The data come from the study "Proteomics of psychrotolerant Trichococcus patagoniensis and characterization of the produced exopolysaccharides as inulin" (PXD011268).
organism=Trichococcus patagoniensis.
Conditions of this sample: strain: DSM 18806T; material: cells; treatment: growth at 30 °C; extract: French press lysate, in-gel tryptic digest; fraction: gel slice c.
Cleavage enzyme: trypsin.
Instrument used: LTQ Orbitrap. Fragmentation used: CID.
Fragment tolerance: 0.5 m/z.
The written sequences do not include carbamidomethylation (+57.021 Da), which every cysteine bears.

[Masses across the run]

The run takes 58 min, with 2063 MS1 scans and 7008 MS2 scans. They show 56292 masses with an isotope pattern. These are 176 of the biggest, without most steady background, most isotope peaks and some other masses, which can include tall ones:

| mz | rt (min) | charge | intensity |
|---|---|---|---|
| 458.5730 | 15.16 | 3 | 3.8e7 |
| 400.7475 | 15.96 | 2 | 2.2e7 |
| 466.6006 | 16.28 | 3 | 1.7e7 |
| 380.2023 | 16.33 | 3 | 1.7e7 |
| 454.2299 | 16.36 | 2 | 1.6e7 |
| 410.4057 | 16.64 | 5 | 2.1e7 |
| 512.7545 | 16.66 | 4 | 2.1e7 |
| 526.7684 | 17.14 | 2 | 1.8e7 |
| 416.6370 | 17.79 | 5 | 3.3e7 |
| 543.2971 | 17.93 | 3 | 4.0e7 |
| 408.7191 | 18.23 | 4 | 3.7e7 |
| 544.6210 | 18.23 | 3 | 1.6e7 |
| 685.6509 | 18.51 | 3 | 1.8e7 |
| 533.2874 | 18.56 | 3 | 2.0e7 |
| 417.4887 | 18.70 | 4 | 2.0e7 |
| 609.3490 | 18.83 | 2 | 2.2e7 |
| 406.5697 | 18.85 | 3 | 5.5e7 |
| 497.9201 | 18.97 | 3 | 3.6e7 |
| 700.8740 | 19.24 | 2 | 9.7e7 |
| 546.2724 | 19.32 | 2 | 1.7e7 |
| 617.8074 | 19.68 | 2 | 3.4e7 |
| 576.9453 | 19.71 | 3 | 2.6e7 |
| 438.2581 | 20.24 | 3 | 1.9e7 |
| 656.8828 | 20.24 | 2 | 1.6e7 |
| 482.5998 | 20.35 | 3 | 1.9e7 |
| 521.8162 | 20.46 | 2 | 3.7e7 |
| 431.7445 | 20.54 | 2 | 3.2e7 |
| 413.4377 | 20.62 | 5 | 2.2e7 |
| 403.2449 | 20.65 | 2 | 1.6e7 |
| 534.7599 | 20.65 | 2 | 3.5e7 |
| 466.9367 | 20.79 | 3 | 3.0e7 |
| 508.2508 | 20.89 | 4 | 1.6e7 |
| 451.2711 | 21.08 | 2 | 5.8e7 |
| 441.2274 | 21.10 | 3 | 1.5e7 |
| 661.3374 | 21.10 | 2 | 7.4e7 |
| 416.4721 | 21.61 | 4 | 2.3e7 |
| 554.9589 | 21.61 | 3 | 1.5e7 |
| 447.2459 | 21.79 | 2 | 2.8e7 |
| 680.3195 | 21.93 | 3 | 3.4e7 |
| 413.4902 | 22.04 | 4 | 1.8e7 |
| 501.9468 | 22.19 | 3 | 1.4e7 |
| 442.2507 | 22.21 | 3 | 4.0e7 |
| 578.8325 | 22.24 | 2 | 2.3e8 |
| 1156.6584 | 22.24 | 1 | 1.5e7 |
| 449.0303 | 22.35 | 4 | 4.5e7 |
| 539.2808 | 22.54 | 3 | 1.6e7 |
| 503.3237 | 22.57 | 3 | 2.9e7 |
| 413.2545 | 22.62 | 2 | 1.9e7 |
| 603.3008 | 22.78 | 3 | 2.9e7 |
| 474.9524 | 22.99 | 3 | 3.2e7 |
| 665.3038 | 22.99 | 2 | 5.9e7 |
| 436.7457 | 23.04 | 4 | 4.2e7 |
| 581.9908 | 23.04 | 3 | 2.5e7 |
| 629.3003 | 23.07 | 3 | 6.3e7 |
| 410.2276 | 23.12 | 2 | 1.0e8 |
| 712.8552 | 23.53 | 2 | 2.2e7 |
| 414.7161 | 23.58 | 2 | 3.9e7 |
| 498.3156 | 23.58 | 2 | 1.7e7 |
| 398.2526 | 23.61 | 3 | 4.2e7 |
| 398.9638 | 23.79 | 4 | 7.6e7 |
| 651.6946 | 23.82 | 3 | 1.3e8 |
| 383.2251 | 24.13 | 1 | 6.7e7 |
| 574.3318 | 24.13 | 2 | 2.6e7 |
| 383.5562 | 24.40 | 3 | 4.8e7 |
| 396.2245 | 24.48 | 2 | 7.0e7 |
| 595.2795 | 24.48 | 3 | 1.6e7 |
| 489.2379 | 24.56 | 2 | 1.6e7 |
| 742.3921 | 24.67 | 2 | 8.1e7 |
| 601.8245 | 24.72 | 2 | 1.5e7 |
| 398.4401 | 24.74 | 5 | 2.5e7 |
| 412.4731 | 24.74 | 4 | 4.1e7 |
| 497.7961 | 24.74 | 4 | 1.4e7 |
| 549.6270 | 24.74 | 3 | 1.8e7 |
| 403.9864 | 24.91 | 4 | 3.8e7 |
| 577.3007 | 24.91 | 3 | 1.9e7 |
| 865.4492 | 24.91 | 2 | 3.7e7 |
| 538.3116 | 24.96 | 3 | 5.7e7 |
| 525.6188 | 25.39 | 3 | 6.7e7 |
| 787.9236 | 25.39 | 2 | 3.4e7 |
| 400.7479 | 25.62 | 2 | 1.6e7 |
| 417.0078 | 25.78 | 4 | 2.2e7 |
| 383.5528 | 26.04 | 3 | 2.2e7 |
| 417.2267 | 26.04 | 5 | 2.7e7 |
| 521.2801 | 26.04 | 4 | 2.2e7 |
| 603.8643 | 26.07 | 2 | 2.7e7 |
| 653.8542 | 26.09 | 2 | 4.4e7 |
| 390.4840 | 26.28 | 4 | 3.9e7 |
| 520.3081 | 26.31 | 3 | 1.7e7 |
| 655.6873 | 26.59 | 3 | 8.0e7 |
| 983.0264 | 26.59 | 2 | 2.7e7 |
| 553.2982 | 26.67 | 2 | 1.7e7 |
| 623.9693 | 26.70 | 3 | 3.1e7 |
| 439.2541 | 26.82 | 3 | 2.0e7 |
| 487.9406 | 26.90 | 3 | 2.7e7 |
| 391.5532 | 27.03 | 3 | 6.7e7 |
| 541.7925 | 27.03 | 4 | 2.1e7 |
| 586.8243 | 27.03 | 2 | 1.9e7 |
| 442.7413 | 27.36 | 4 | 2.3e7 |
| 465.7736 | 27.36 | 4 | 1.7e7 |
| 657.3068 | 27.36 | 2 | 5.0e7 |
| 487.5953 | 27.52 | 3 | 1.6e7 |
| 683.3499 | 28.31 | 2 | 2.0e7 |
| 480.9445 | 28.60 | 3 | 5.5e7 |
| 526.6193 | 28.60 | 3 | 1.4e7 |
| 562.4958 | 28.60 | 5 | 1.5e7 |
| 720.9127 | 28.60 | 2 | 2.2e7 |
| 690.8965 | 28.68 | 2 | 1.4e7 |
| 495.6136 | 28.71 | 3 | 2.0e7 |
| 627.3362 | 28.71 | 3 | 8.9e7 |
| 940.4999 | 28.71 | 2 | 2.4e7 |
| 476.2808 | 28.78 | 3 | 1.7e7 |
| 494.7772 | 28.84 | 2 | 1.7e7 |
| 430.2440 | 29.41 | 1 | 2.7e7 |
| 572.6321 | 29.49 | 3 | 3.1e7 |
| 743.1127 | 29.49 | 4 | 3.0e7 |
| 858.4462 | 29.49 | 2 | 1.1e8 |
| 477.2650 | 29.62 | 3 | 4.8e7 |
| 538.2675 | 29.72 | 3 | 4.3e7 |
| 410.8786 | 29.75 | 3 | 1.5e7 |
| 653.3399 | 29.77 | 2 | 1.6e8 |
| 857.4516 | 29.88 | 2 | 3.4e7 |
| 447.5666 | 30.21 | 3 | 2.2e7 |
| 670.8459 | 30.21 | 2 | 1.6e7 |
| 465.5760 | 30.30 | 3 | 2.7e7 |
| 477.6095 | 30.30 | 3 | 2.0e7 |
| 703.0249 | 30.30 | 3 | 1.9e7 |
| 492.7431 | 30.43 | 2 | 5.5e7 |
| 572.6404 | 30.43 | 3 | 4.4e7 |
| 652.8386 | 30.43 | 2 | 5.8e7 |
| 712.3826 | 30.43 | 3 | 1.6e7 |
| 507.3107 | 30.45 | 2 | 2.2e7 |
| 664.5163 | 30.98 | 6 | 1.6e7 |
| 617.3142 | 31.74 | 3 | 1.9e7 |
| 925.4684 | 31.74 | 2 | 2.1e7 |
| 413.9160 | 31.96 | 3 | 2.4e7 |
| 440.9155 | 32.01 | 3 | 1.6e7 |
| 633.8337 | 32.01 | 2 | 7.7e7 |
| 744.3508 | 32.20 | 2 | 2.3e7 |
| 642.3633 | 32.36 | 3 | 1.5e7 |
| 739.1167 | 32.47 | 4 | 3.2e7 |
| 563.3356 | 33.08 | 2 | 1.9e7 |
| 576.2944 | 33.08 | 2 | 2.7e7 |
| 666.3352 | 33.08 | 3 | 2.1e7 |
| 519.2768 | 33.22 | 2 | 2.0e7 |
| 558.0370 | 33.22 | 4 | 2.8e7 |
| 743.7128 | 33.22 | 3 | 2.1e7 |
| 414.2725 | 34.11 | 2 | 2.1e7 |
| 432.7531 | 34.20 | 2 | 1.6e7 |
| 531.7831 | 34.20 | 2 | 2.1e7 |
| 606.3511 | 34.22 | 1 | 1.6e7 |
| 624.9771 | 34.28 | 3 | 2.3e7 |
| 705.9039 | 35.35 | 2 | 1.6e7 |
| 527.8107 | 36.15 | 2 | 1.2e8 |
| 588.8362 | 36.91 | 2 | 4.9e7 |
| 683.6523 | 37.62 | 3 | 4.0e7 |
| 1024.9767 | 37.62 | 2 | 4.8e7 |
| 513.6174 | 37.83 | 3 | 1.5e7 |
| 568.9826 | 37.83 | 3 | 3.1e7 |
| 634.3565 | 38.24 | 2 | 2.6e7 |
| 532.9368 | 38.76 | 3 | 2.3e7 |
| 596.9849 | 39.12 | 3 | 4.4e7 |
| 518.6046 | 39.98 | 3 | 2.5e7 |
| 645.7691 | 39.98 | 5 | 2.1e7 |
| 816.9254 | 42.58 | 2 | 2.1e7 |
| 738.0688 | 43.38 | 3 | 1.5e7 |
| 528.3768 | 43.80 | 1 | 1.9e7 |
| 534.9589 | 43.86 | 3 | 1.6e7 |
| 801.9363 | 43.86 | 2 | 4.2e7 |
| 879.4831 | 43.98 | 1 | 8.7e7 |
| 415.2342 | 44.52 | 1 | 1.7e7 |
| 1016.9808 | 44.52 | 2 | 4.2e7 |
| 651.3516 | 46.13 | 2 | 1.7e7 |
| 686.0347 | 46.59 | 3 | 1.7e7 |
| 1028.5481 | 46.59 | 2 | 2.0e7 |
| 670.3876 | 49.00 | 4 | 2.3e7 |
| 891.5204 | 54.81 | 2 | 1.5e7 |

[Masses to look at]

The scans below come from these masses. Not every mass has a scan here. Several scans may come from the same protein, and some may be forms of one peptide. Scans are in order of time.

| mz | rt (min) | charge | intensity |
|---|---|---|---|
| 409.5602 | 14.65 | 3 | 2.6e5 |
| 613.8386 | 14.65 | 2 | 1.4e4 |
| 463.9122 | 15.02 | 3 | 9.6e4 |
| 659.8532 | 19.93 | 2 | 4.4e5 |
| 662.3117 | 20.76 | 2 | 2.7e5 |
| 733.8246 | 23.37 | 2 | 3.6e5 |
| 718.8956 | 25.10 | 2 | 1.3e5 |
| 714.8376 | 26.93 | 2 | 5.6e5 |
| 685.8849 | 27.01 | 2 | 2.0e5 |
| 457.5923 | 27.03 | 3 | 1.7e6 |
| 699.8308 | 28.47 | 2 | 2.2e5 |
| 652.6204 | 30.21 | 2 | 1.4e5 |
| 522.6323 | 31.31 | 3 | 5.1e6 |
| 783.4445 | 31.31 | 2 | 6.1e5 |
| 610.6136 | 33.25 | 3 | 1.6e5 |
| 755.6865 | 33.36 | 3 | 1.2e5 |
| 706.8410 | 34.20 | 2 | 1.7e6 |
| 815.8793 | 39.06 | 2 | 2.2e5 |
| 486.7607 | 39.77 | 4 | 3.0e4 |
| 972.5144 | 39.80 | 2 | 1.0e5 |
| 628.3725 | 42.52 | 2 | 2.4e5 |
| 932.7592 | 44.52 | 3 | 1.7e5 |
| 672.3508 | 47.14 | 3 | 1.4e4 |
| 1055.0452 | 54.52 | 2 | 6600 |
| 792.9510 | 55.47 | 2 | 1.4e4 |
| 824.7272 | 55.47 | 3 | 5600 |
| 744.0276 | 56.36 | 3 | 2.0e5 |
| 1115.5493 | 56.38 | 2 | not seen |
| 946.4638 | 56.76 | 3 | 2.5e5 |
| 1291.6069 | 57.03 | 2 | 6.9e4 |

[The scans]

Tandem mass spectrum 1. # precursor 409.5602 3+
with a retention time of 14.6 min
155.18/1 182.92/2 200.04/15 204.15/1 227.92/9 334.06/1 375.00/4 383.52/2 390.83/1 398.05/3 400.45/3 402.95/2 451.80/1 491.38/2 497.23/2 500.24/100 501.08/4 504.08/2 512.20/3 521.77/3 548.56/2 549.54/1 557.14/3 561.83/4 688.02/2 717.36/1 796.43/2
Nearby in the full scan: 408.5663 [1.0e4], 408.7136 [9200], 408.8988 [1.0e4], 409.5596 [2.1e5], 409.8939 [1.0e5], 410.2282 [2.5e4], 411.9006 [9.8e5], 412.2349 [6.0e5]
Ions assigned: a2 (200.04) | b2 (227.92) | y6++ (383.52) | y8++ (500.24) | b8++ (512.20) | y9++ (557.14)
Best hit: NIPHRYLEGK
Confidence: 95%
Source protein: Ornithine carbamoyltransferase (C8U37_11383, A0A2T5IIQ2)

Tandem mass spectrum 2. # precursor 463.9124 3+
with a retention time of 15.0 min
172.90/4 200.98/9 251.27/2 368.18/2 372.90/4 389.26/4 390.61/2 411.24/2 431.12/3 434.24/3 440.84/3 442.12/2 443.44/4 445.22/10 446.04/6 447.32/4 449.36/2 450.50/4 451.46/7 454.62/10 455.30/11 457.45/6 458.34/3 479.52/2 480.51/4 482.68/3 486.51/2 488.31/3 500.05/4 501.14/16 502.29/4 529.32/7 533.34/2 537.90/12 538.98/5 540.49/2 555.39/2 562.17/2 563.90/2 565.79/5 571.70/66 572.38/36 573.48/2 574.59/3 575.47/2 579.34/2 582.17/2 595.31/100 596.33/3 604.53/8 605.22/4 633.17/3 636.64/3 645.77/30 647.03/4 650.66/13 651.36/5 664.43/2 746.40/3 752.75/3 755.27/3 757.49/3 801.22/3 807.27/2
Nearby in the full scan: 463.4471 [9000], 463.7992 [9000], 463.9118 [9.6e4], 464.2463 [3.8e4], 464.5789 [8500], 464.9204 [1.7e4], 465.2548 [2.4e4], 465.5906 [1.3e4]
Ions assigned: b2 (200.98) | y3 (389.26) | b9++ (501.14) | y9++ (537.90) | y10++ (595.31) | y5 (633.17) | y11++ (645.77) | y6 (746.40) | b7 (757.49)
Best hit: VTDVTKIEDNQK
Confidence: 99%
Source protein: NADP-dependent 3-hydroxy acid dehydrogenase YdfG (C8U37_11238, A0A2T5IIW0)

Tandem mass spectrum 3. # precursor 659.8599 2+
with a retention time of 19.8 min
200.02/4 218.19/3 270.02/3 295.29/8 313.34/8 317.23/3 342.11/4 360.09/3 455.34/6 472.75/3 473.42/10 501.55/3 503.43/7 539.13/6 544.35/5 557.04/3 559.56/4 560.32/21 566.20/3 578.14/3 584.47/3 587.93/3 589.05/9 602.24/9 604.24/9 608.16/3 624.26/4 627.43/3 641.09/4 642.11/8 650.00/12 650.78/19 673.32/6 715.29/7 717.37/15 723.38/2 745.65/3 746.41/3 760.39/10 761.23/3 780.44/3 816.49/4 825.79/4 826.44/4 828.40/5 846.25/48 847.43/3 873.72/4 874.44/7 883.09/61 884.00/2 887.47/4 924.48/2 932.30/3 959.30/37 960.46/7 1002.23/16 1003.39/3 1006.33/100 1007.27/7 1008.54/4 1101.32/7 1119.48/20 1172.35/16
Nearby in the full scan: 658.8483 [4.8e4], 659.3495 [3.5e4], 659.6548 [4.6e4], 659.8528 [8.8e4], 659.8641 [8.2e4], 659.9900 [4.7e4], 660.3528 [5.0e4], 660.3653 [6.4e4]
Ions assigned: y2-H2O (200.02) | y2 (218.19) | y3 (317.23) | b4-H2O (342.11) | b4 (360.09) | b5 (473.42) | y10++ (544.35) | b6 (602.24) | y6 (604.24) | p-H2O++ (650.78) | b7 (715.29) | y7 (717.37) | b8 (816.49) | y8-H2O (828.40) | y8 (846.25) | y8 isotope (847.43) | b9 (887.47) | y9 (959.30) | y9 isotope (960.46) | b10 (1002.23) | b10 isotope (1003.39) | b12 (1172.35)
Best hit: SGSKIEITADVAK
Confidence: 90%
Source protein: Ornithine carbamoyltransferase (C8U37_11383, A0A2T5IIQ2)

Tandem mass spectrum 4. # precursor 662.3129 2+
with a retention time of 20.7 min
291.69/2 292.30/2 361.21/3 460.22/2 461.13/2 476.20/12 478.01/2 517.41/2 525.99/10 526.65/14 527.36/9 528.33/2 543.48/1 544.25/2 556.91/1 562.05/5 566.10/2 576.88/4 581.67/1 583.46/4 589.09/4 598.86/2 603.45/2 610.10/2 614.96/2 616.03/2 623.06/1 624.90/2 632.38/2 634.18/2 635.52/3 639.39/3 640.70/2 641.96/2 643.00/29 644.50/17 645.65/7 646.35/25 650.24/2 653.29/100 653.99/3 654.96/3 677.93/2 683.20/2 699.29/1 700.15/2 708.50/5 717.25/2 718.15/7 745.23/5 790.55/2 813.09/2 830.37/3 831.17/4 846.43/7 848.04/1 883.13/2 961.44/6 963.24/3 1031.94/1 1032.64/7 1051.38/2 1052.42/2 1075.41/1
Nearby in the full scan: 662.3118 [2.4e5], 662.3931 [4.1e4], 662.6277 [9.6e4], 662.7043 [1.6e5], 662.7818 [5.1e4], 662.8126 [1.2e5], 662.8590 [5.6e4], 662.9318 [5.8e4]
Ions assigned: y3 (361.21) | b4-NH3 (461.13) | y4 (476.20) | b5-NH3 (562.05) | y6 (646.35) | p-H2O++ (653.29) | b8-H2O (830.37) | y8 (846.43) | y9 (961.44)
Best hit: QYADTVGLDGER
Confidence: 99%
Source protein: Cytoskeletal protein RodZ (C8U37_10735, A0A2T5ILH3)

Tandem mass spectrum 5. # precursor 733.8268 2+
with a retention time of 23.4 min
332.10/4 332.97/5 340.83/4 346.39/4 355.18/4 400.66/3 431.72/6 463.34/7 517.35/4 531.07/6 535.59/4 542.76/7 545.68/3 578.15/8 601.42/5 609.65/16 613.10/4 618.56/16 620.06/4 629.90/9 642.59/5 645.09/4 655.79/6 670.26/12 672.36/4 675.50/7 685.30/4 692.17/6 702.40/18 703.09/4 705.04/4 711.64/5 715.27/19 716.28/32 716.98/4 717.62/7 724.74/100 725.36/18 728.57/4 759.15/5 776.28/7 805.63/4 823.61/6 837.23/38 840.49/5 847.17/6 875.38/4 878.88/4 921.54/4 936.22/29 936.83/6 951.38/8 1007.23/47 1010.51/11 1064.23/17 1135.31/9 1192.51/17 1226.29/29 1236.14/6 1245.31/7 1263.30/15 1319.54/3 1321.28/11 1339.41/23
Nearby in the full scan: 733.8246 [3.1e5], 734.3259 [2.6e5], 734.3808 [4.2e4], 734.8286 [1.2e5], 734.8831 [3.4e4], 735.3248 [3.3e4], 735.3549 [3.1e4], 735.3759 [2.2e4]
Ions assigned: no ion series assigned
Best hit: no peptide assigned

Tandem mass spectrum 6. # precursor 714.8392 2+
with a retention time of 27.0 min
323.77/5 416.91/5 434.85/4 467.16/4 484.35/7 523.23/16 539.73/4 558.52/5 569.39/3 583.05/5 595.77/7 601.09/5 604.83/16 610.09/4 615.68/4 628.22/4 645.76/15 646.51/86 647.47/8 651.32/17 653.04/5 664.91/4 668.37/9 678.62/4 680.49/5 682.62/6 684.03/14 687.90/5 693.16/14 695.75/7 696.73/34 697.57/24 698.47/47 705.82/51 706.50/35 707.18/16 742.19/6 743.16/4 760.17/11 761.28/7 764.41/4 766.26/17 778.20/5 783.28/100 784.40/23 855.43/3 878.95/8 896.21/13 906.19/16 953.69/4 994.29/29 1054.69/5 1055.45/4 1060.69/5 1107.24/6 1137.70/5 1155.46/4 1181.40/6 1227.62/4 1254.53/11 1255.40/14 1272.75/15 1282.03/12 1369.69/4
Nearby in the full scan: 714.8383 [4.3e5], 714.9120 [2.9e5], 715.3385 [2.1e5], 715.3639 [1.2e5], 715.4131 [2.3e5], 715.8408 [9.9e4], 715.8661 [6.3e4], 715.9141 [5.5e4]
Ions assigned: y4 (523.23) | y10++ (604.83) | y5 (651.32) | p-H2O++ (705.82) | b7-H2O (760.17) | y6 (764.41) | b7 (778.20) | b8 (906.19) | y8 (994.29) | b10 (1181.40) | a11 (1254.53)
Best hit: GYTLDDLQQM[Oxidation]TK
Confidence: 99%
Source protein: Cytoskeletal protein RodZ (C8U37_10735, A0A2T5ILH3)

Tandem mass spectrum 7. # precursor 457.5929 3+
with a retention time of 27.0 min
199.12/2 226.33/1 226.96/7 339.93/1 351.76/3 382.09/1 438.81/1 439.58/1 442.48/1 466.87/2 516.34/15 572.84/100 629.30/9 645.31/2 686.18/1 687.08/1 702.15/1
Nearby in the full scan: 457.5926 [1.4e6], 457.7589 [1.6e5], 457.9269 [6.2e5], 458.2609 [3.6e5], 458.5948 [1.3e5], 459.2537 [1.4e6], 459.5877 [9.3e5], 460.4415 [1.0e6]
Ions assigned: a2 (199.12) | b2 (226.96) | y5++ (351.76) | y7++ (466.87) | y8++ (516.34) | y9++ (572.84) | y10++ (629.30)
Best hit: ILIVDDEERIR
Confidence: 99%
Source protein: Two-component system response regulator ResD (C8U37_10763, A0A2T5ILJ6)

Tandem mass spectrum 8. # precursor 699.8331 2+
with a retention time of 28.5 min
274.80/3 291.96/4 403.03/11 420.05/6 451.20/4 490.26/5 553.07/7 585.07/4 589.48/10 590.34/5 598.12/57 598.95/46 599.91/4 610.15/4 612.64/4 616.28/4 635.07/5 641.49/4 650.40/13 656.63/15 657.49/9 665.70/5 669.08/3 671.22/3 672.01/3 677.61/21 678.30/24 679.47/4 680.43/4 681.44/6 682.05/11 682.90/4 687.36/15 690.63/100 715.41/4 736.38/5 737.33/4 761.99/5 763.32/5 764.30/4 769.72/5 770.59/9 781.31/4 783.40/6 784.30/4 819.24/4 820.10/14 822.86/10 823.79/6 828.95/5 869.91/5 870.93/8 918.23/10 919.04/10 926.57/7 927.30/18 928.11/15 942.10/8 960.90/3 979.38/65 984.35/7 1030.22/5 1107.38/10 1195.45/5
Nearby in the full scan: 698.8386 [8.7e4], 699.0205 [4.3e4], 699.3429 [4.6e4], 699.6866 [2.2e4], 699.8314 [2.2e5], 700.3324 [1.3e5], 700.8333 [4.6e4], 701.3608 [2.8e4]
Ions assigned: b2 (291.96) | b3-NH3 (403.03) | b3 (420.05) | y9++ (490.26) | y5 (553.07) | p-H2O++ (690.63) | y7-H2O (763.32) | y7 (781.31) | y9 (979.38) | b9-H2O (1030.22) | y10 (1107.38) | b10 (1195.45)
Best hit: QYQPTDLSDFGK
Confidence: 90%
Source protein: Isopentenyl-diphosphate delta-isomerase (fni, A0A2T5IMZ0)

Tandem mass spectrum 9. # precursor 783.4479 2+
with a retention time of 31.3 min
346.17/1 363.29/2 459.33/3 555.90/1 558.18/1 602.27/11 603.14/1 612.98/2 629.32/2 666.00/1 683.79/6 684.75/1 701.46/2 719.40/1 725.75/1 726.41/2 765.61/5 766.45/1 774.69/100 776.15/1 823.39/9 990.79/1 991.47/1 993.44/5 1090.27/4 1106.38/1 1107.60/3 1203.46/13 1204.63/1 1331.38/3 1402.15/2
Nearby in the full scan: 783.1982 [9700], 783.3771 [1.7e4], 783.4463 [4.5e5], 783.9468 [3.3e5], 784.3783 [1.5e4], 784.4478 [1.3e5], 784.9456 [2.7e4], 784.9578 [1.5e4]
Ions assigned: b3 (363.29) | y4 (459.33) | a6 or y12++ (602.27) | y6 (629.32) | y13++ (683.79) | b14-H2O++ (701.46) | p-H2O++ (774.69) | y8 (823.39) | y10 (993.44) | b11-NH3 (1090.27) | b11 (1107.60) | y12 or b12-NH3 (1203.46)
Best hit: QAYPLGLGHAVLQAK
Confidence: 99%
Source protein: UTP--glucose-1-phosphate uridylyltransferase (C8U37_10254, A0A2T5IQ49)

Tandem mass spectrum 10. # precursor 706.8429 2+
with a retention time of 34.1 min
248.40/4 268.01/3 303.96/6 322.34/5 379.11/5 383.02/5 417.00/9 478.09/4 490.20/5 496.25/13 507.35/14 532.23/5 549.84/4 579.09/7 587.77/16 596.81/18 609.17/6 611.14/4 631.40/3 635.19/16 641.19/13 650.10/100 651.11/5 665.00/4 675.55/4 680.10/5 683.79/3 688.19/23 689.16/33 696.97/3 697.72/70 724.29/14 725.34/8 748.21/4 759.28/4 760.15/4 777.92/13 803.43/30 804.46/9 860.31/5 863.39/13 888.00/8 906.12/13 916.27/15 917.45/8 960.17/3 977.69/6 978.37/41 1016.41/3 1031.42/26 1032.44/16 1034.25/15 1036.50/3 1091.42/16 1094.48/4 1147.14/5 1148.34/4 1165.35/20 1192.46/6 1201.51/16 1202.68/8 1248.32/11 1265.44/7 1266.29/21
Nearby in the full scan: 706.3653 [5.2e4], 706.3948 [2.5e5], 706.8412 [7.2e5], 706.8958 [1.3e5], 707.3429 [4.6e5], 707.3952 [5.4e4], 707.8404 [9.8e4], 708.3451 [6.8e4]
Compared with scan 6, this peptide measures about 15.99 Da lighter. The peaks in common include that scan's b8. Shifted by that mass: that scan's b10 to 1165.35, y4 to 507.35, y5 to 635.19, y6 to 748.21, y8 to 978.37.
Ions assigned: b3-H2O (303.96) | y3 (379.11) | b4-H2O (417.00) | y4 (507.35) | b5-H2O (532.23) | y10-H2O++ (587.77) | y10++ (596.81) | y5 (635.19) | b6 (665.00) | p-H2O++ (697.72) | y6 (748.21) | y7 (863.39) | b8 (906.12) | y8-H2O (960.17) | y8 (978.37) | b9-H2O (1016.41) | b9 (1034.25) | y9 (1091.42) | b10 (1165.35) | y10 (1192.46) | b11-H2O (1248.32) | b11 (1266.29)
Best hit: GYTLDDLQQMTK
Confidence: 99%
Source protein: Cytoskeletal protein RodZ (C8U37_10735, A0A2T5ILH3)

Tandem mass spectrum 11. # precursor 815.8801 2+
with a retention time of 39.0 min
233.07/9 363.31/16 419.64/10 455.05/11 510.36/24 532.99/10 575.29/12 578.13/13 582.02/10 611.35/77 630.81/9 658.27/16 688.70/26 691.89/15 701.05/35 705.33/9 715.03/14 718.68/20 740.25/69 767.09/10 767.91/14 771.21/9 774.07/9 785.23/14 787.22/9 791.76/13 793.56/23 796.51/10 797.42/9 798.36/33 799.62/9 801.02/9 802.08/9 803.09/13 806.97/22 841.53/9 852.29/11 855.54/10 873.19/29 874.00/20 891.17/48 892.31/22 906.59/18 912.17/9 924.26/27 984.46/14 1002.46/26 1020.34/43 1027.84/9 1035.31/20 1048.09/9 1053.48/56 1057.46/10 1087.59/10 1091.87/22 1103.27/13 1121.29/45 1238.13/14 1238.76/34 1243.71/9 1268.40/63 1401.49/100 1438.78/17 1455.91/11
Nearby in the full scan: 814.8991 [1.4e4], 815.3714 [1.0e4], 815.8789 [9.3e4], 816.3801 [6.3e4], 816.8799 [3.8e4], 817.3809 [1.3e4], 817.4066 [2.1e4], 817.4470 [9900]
Ions assigned: y3 (363.31) | y4 (510.36) | b5 (578.13) | y5 (611.35) | y12++ (701.05) | y6 (740.25) | p-H2O++ (806.97) | b8-H2O (873.19) | b8-H2O isotope (874.00) | b8 (891.17) | b8 isotope (892.31) | y8 (924.26) | b9-H2O (1002.46) | b9 (1020.34) | y9-H2O (1035.31) | y9 (1053.48) | b10-H2O (1103.27) | b10 (1121.29) | y11 (1238.76) | b11 (1268.40) | y12 (1401.49)
Best hit: TQYGQEIAETFGMR
Confidence: 99%
Source protein: Ornithine carbamoyltransferase (C8U37_11383, A0A2T5IIQ2)

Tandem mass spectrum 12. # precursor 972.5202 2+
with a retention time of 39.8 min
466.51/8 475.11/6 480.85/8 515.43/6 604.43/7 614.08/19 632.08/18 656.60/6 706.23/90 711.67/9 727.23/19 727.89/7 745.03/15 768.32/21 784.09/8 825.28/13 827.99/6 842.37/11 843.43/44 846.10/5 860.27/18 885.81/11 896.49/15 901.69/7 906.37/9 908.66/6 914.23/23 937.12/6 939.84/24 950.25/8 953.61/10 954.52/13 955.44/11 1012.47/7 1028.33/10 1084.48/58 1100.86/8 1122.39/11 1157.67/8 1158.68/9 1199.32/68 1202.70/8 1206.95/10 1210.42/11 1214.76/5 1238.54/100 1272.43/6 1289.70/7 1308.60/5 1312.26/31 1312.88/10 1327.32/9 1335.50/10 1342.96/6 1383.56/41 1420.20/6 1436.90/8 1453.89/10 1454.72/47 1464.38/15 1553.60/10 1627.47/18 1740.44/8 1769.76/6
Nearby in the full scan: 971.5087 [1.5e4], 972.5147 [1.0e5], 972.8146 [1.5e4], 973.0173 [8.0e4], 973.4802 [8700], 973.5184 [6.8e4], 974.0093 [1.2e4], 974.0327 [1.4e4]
Ions assigned: b7-H2O (614.08) | b7 (632.08) | y12++ (656.60) | y6 (706.23) | b8-H2O (727.23) | y14++ (727.89) | b8 (745.03) | y15-H2O++ (768.32) | y7-H2O (825.28) | y16++ (827.99) | b9-H2O (842.37) | y7 (843.43) | b9 (860.27) | y8 (914.23) | y18++ (937.12) | b11-H2O (1012.47) | y10 (1084.48) | y11 (1199.32) | a13 (1210.42) | b13 (1238.54) | y12 (1312.26) | b14 (1335.50) | y13 (1383.56) | y14 (1454.72) | b15 (1464.38) | y15 (1553.60) | b16 (1627.47) | a18 (1769.76)
Best hit: AAFTVAAIDLGAHPEYLGK
Confidence: 99%
Source protein: Ornithine carbamoyltransferase (C8U37_11383, A0A2T5IIQ2)

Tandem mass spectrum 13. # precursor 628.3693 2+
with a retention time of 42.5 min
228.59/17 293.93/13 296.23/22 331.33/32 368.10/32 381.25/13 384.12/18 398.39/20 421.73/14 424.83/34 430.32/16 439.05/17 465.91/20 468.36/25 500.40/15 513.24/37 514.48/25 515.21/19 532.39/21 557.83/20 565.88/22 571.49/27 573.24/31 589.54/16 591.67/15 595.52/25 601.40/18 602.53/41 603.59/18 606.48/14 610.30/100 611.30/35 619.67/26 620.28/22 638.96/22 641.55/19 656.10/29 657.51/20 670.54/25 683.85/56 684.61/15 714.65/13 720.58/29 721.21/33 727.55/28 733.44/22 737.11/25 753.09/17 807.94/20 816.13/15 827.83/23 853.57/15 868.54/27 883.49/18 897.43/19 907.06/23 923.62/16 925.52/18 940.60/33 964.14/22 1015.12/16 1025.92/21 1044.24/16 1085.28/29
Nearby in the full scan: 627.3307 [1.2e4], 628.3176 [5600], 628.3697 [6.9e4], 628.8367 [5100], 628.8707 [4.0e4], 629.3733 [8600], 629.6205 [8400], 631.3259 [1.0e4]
Ions assigned: y3 (331.33) | y4 (430.32) | y10++ (513.24) | p-H2O++ (619.67) | y7 (727.55) | b9 (925.52)
Best hit: ETIGQLIAVGVR
Confidence: 80%
Not ruled out: another sequence or form, 20%
Source protein: Isopentenyl-diphosphate delta-isomerase (fni, A0A2T5IMZ0), if the peptide is right

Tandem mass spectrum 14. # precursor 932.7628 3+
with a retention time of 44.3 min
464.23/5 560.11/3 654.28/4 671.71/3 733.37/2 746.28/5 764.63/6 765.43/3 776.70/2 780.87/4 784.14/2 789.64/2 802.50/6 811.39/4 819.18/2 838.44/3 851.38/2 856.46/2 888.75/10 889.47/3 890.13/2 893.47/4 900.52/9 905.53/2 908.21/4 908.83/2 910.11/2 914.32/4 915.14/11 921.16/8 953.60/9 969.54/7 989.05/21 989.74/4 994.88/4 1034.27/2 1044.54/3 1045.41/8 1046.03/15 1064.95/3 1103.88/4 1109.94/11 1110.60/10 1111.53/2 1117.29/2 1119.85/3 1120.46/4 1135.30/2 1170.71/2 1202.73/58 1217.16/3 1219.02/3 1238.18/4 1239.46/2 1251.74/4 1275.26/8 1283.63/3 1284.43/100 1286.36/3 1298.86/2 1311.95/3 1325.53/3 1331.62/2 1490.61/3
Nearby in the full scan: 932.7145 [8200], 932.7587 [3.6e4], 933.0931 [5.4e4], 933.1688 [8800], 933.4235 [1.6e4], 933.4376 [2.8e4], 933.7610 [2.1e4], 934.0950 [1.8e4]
Ions assigned: y4 (464.23) | y14++ (838.44) | y15++ (888.75) | y16++ (953.60) | y17++ (989.05) | y18++ (1045.41) | y19++ or b19++ (1109.94) | y21++ or b21++ (1202.73) | b22++ (1238.18) | y22++ (1284.43) | b12 (1325.53)
Best hit: TQYGQEIAETFGMREM[Oxidation]EVTDAAFR
Confidence: 55%
Not ruled out: TQYGQEIAETFGM[Oxidation]REMEVTDAAFR, 45%
These differ only in where the modification sits.
Source protein: Ornithine carbamoyltransferase (C8U37_11383, A0A2T5IIQ2)

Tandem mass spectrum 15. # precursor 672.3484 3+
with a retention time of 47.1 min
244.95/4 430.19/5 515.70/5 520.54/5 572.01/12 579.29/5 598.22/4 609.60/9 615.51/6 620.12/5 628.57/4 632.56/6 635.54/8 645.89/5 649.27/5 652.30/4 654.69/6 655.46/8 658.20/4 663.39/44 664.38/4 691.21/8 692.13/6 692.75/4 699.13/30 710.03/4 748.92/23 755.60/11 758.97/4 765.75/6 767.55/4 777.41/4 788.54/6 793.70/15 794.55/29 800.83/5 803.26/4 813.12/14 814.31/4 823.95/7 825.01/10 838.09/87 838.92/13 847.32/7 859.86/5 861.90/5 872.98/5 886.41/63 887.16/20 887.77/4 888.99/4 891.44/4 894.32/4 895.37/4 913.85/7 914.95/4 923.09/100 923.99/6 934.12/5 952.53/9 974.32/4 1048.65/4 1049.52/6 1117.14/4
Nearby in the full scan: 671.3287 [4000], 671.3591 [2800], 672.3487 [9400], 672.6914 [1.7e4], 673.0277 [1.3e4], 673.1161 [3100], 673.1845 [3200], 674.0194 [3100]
Ions assigned: y4 (430.19) | y10++ (572.01) | b11++ (579.29) | b12++ (635.54) | b15++ (793.70) | y14++ (794.55) | b16-H2O++ (813.12) | y15++ (838.09) | y17++ (923.09)
Best hit: AVGLSGQFLHM[Oxidation]LLSDGPEK
Confidence: 99%
Source protein: Isopentenyl-diphosphate delta-isomerase (fni, A0A2T5IMZ0)

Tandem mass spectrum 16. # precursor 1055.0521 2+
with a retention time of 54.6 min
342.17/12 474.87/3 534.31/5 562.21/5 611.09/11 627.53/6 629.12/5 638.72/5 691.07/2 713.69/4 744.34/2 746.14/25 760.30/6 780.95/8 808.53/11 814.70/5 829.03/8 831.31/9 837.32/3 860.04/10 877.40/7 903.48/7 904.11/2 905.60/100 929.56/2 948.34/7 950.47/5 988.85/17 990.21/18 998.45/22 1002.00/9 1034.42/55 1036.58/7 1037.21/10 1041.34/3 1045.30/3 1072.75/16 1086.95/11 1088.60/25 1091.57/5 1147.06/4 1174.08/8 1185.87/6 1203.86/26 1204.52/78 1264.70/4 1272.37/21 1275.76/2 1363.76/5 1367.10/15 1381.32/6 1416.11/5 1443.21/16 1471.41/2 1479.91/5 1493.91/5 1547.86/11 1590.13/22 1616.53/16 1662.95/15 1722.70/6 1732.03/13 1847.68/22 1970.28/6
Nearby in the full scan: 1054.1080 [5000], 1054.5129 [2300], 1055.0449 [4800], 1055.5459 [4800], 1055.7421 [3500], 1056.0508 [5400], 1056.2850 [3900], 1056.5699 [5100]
Ions assigned: a5 (534.31) | b5 (562.21) | y11++ (638.72) | b7 (746.14) | y7 (808.53) | y8 (905.60) | y9 (1034.42) | b11 (1204.52) | y12 (1363.76) | y14 (1547.86) | y15 (1662.95) | b16-NH3 (1732.03) | b17 (1847.68)
Best hit: YGIIDIASELEPGLYNVSR
Confidence: 99%
Source protein: UTP--glucose-1-phosphate uridylyltransferase (C8U37_10254, A0A2T5IQ49)

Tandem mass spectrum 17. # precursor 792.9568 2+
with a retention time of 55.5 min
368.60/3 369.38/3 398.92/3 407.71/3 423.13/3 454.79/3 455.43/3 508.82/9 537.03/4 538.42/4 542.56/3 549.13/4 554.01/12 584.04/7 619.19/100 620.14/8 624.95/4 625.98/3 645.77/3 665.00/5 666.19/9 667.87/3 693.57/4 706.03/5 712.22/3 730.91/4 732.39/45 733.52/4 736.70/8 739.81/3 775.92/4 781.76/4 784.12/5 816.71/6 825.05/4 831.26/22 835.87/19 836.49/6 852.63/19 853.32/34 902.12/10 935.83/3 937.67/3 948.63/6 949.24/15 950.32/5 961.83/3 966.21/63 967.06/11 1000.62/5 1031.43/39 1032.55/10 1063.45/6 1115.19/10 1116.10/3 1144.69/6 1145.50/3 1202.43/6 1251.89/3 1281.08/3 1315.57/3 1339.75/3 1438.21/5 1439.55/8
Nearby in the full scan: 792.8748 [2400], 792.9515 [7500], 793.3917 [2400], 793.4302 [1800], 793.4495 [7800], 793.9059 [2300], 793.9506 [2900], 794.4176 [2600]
Ions assigned: b5-H2O (423.13) | b6-NH3 (537.03) | b6 (554.01) | y5 (619.19) | y5 isotope (620.14) | b7-NH3 (666.19) | y6 (732.39) | y6 isotope (733.52) | y7 (831.26) | b9 (853.32) | y8 (902.12) | b10-NH3 (949.24) | b10-NH3 isotope (950.32) | b10 (966.21) | b10 isotope (967.06) | y9 (1031.43) | y9 isotope (1032.55) | b11 (1063.45) | y10 (1144.69) | y10 isotope (1145.50) | y12 (1315.57) | b13 (1339.75)
Best hit: GVLNGIEAVLPEFVK
Confidence: 99%
Source protein: NADP-dependent 3-hydroxy acid dehydrogenase YdfG (C8U37_11238, A0A2T5IIW0)

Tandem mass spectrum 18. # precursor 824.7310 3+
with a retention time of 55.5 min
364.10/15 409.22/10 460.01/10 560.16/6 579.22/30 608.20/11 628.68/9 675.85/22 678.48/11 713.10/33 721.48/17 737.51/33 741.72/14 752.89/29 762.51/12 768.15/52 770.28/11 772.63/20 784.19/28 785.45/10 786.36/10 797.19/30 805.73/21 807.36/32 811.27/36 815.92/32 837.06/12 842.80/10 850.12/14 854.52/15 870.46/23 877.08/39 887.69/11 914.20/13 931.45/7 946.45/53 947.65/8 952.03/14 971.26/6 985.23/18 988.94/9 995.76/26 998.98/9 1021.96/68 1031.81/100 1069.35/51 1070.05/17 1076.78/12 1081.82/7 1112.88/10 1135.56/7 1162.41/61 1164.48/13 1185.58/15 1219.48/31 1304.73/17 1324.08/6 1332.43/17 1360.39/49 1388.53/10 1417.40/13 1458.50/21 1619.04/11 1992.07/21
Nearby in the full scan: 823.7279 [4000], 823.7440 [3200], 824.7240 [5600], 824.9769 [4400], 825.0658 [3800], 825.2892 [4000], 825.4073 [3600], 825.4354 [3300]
Ions assigned: y3 (409.22) | y5 (579.22) | b11++ (608.20) | y7 (721.48) | b14++ (811.27) | y8 (850.12) | b19++ (1031.81) | y19++ (1069.35) | b13 (1458.50)
Best hit: YGIPTAAYETFEDYEAAVAYVK picked at isotope +1
Confidence: 90%
Source protein: Phosphoribosylamine--glycine ligase (purD, A0A2T5IIJ8)

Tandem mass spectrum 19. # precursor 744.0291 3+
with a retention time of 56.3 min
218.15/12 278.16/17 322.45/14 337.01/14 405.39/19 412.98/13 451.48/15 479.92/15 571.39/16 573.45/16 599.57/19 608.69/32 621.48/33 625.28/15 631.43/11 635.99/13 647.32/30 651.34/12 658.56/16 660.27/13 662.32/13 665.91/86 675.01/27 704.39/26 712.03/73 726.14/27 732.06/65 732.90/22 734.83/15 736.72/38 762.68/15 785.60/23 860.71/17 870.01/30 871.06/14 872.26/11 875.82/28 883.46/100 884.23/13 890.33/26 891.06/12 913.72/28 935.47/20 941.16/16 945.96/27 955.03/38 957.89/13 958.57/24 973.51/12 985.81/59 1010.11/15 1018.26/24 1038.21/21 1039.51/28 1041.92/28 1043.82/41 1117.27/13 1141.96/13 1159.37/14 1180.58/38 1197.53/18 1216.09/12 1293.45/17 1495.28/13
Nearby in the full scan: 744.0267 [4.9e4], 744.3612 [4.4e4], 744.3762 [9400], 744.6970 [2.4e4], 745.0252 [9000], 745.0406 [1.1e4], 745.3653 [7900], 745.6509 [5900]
Ions assigned: y2 (322.45) | y3 (451.48) | b12++ (608.69) | y5 (621.48) | a7 (704.39) | y6 (736.72) | y14++ (785.60) | y7 (883.46) | b18++ (955.03) | y17++ (957.89)
Best hit: ESVEDTAKVLGSMFDGIEFR
Confidence: 99%
Source protein: Ornithine carbamoyltransferase (C8U37_11383, A0A2T5IIQ2)

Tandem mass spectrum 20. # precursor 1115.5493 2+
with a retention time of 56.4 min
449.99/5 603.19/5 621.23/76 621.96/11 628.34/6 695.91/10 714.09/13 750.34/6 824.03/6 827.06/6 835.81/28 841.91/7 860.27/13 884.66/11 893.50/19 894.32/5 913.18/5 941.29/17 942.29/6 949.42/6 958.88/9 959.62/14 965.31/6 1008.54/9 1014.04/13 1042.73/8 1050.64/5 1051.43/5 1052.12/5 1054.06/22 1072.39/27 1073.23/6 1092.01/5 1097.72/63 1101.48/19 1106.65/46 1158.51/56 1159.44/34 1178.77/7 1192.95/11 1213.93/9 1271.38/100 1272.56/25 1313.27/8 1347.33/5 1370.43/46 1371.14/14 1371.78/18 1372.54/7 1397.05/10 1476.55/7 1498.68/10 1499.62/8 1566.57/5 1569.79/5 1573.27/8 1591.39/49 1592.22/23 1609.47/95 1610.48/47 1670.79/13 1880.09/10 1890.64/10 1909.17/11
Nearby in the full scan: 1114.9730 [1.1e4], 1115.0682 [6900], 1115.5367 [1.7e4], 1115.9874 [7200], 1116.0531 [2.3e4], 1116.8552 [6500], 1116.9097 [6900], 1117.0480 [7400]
Ions assigned: y5-H2O (603.19) | y5 (621.23) | b7-H2O (714.09) | y15-H2O++ (827.06) | y15++ (835.81) | b8 (860.27) | y16++ (893.50) | b9-H2O (941.29) | b9 (959.62) | b10 (1072.39) | b10 isotope (1073.23) | y9 (1101.48) | p-H2O++ (1106.65) | y10 (1158.51) | y10 isotope (1159.44) | y11 (1271.38) | y11 isotope (1272.56) | b13 (1347.33) | y12 (1370.43) | b14-H2O (1476.55) | y13 (1498.68) | y13 isotope (1499.62) | y14 (1569.79) | b15 (1609.47) | b15 isotope (1610.48) | y15 (1670.79) | b18-H2O (1890.64)
Best hit: ESVEDTAKVLGSMFDGIEFR
Confidence: 99%
Source protein: Ornithine carbamoyltransferase (C8U37_11383, A0A2T5IIQ2)

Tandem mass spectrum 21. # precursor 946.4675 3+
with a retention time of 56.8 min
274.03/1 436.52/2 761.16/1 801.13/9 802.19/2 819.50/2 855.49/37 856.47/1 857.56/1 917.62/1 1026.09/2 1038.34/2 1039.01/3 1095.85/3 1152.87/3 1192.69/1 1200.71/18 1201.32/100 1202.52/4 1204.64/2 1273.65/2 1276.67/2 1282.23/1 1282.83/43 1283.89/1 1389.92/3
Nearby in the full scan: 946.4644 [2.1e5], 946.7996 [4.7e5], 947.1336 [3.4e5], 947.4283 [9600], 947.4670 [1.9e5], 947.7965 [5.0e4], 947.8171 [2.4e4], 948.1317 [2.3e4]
Ions assigned: y21+++ (801.13) | y22+++ (855.49) | y18++ (1039.01) | y20++ (1152.87) | y21++ (1201.32) | y22++ or b22++ (1282.83) | y12 (1389.92)
Best hit: SWYPIDSIDEEILSSIDEDEVKVR
Confidence: 90%
Source protein: Probable DNA-directed RNA polymerase subunit delta (rpoE, A0A2T5IF74)

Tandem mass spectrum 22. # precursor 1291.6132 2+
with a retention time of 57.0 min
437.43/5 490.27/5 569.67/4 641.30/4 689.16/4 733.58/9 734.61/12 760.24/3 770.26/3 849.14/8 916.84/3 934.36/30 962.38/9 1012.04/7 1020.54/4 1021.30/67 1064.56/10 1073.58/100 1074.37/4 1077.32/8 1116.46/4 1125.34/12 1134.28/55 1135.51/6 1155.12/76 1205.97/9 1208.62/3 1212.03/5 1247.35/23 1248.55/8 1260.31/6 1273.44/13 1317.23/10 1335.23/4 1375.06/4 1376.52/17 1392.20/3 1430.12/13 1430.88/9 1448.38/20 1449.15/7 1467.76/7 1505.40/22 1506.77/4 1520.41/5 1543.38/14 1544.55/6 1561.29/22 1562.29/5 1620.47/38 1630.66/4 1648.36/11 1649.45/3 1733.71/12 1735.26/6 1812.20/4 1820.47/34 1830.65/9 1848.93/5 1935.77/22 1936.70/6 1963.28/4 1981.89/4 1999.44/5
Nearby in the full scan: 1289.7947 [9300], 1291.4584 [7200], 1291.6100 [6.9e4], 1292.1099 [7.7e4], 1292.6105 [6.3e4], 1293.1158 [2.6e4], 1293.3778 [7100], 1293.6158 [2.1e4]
Ions assigned: b7 (849.14) | y8 (934.36) | b8 (962.38) | y9 (1021.30) | y19++ (1073.58) | b9 (1077.32) | y10-H2O (1116.46) | y10 (1134.28) | y20++ (1155.12) | y11 (1247.35) | y11 isotope (1248.55) | b11-H2O (1317.23) | b11 (1335.23) | y12 (1376.52) | b12 (1448.38) | y13 (1505.40) | b13-H2O (1543.38) | b13-H2O isotope (1544.55) | b13 (1561.29) | b13 isotope (1562.29) | y14 (1620.47) | b14-H2O (1630.66) | b14 (1648.36) | b14 isotope (1649.45) | y15 (1733.71) | y16 (1820.47) | b16-H2O (1830.65) | y17 (1935.77) | y17 isotope (1936.70)
Best hit: SWYPIDSIDEEILSSIDEDEVK
Confidence: 99%
Source protein: Probable DNA-directed RNA polymerase subunit delta (rpoE, A0A2T5IF74)

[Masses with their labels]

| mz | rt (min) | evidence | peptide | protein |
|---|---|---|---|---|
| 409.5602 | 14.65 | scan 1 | NIPHRYLEGK | Ornithine carbamoyltransferase (A0A2T5IIQ2) |
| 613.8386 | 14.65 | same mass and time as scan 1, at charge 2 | NIPHRYLEGK | Ornithine carbamoyltransferase (A0A2T5IIQ2) |
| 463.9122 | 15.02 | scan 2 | VTDVTKIEDNQK | NADP-dependent 3-hydroxy acid dehydrogenase YdfG (A0A2T5IIW0) |
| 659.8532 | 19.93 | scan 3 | SGSKIEITADVAK | Ornithine carbamoyltransferase (A0A2T5IIQ2) |
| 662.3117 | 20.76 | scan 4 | QYADTVGLDGER | Cytoskeletal protein RodZ (A0A2T5ILH3) |
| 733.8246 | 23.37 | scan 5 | not assigned | - |
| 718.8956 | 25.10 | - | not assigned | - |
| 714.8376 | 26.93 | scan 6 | GYTLDDLQQM[Oxidation]TK | Cytoskeletal protein RodZ (A0A2T5ILH3) |
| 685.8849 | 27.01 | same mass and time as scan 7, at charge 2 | ILIVDDEERIR | Two-component system response regulator ResD (A0A2T5ILJ6) |
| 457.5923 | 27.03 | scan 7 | ILIVDDEERIR | Two-component system response regulator ResD (A0A2T5ILJ6) |
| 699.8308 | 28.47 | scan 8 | QYQPTDLSDFGK | fni |
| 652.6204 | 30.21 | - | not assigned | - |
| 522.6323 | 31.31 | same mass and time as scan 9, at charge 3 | QAYPLGLGHAVLQAK | UTP--glucose-1-phosphate uridylyltransferase (A0A2T5IQ49) |
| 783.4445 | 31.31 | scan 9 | QAYPLGLGHAVLQAK | UTP--glucose-1-phosphate uridylyltransferase (A0A2T5IQ49) |
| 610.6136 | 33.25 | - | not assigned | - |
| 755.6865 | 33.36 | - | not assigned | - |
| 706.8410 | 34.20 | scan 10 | GYTLDDLQQMTK | Cytoskeletal protein RodZ (A0A2T5ILH3) |
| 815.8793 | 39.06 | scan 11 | TQYGQEIAETFGMR | Ornithine carbamoyltransferase (A0A2T5IIQ2) |
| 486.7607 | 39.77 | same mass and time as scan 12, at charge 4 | AAFTVAAIDLGAHPEYLGK | Ornithine carbamoyltransferase (A0A2T5IIQ2) |
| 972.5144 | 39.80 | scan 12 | AAFTVAAIDLGAHPEYLGK | Ornithine carbamoyltransferase (A0A2T5IIQ2) |
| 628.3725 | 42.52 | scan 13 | ETIGQLIAVGVR (uncertain) | fni, if the peptide is right |
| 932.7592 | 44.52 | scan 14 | TQYGQEIAETFGMREM[Oxidation]EVTDAAFR (site uncertain) | Ornithine carbamoyltransferase (A0A2T5IIQ2) |
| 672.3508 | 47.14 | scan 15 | AVGLSGQFLHM[Oxidation]LLSDGPEK | fni |
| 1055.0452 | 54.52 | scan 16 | YGIIDIASELEPGLYNVSR | UTP--glucose-1-phosphate uridylyltransferase (A0A2T5IQ49) |
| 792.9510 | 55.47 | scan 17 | GVLNGIEAVLPEFVK | NADP-dependent 3-hydroxy acid dehydrogenase YdfG (A0A2T5IIW0) |
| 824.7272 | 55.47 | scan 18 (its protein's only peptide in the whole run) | YGIPTAAYETFEDYEAAVAYVK picked at isotope +1 | purD (rests on one peptide) |
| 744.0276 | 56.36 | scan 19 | ESVEDTAKVLGSMFDGIEFR | Ornithine carbamoyltransferase (A0A2T5IIQ2) |
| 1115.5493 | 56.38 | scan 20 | ESVEDTAKVLGSMFDGIEFR | Ornithine carbamoyltransferase (A0A2T5IIQ2) |
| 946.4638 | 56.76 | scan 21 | SWYPIDSIDEEILSSIDEDEVKVR | rpoE |
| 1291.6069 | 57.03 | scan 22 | SWYPIDSIDEEILSSIDEDEVK | rpoE |

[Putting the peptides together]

- Scans 1, 3, 11, 12, 14, 19 and 20: 6 peptides of Ornithine carbamoyltransferase (C8U37_11383, A0A2T5IIQ2). These scans cover residues 49-58, 73-91, 100-119, 219-231 and 292-315 of its 348 residues.
- Scans 2 and 17: 2 peptides of NADP-dependent 3-hydroxy acid dehydrogenase YdfG (C8U37_11238, A0A2T5IIW0). These scans cover residues 60-71 and 116-130 of its 248 residues.
- Scans 4, 6 and 10: 2 peptides of Cytoskeletal protein RodZ (C8U37_10735, A0A2T5ILH3). These scans cover residues 16-27 and 56-67 of its 291 residues.
- Scans 8 and 15: 2 peptides of Isopentenyl-diphosphate delta-isomerase (fni, A0A2T5IMZ0). These scans cover residues 18-29 and 278-296 of its 355 residues. Scan 13 may belong here too.
- Scans 9 and 16: 2 peptides of UTP--glucose-1-phosphate uridylyltransferase (C8U37_10254, A0A2T5IQ49). These scans cover residues 103-117 and 169-187 of its 304 residues.
- Scans 21 and 22: 2 peptides of Probable DNA-directed RNA polymerase subunit delta (rpoE, A0A2T5IF74). These scans cover residues 80-103 of its 202 residues.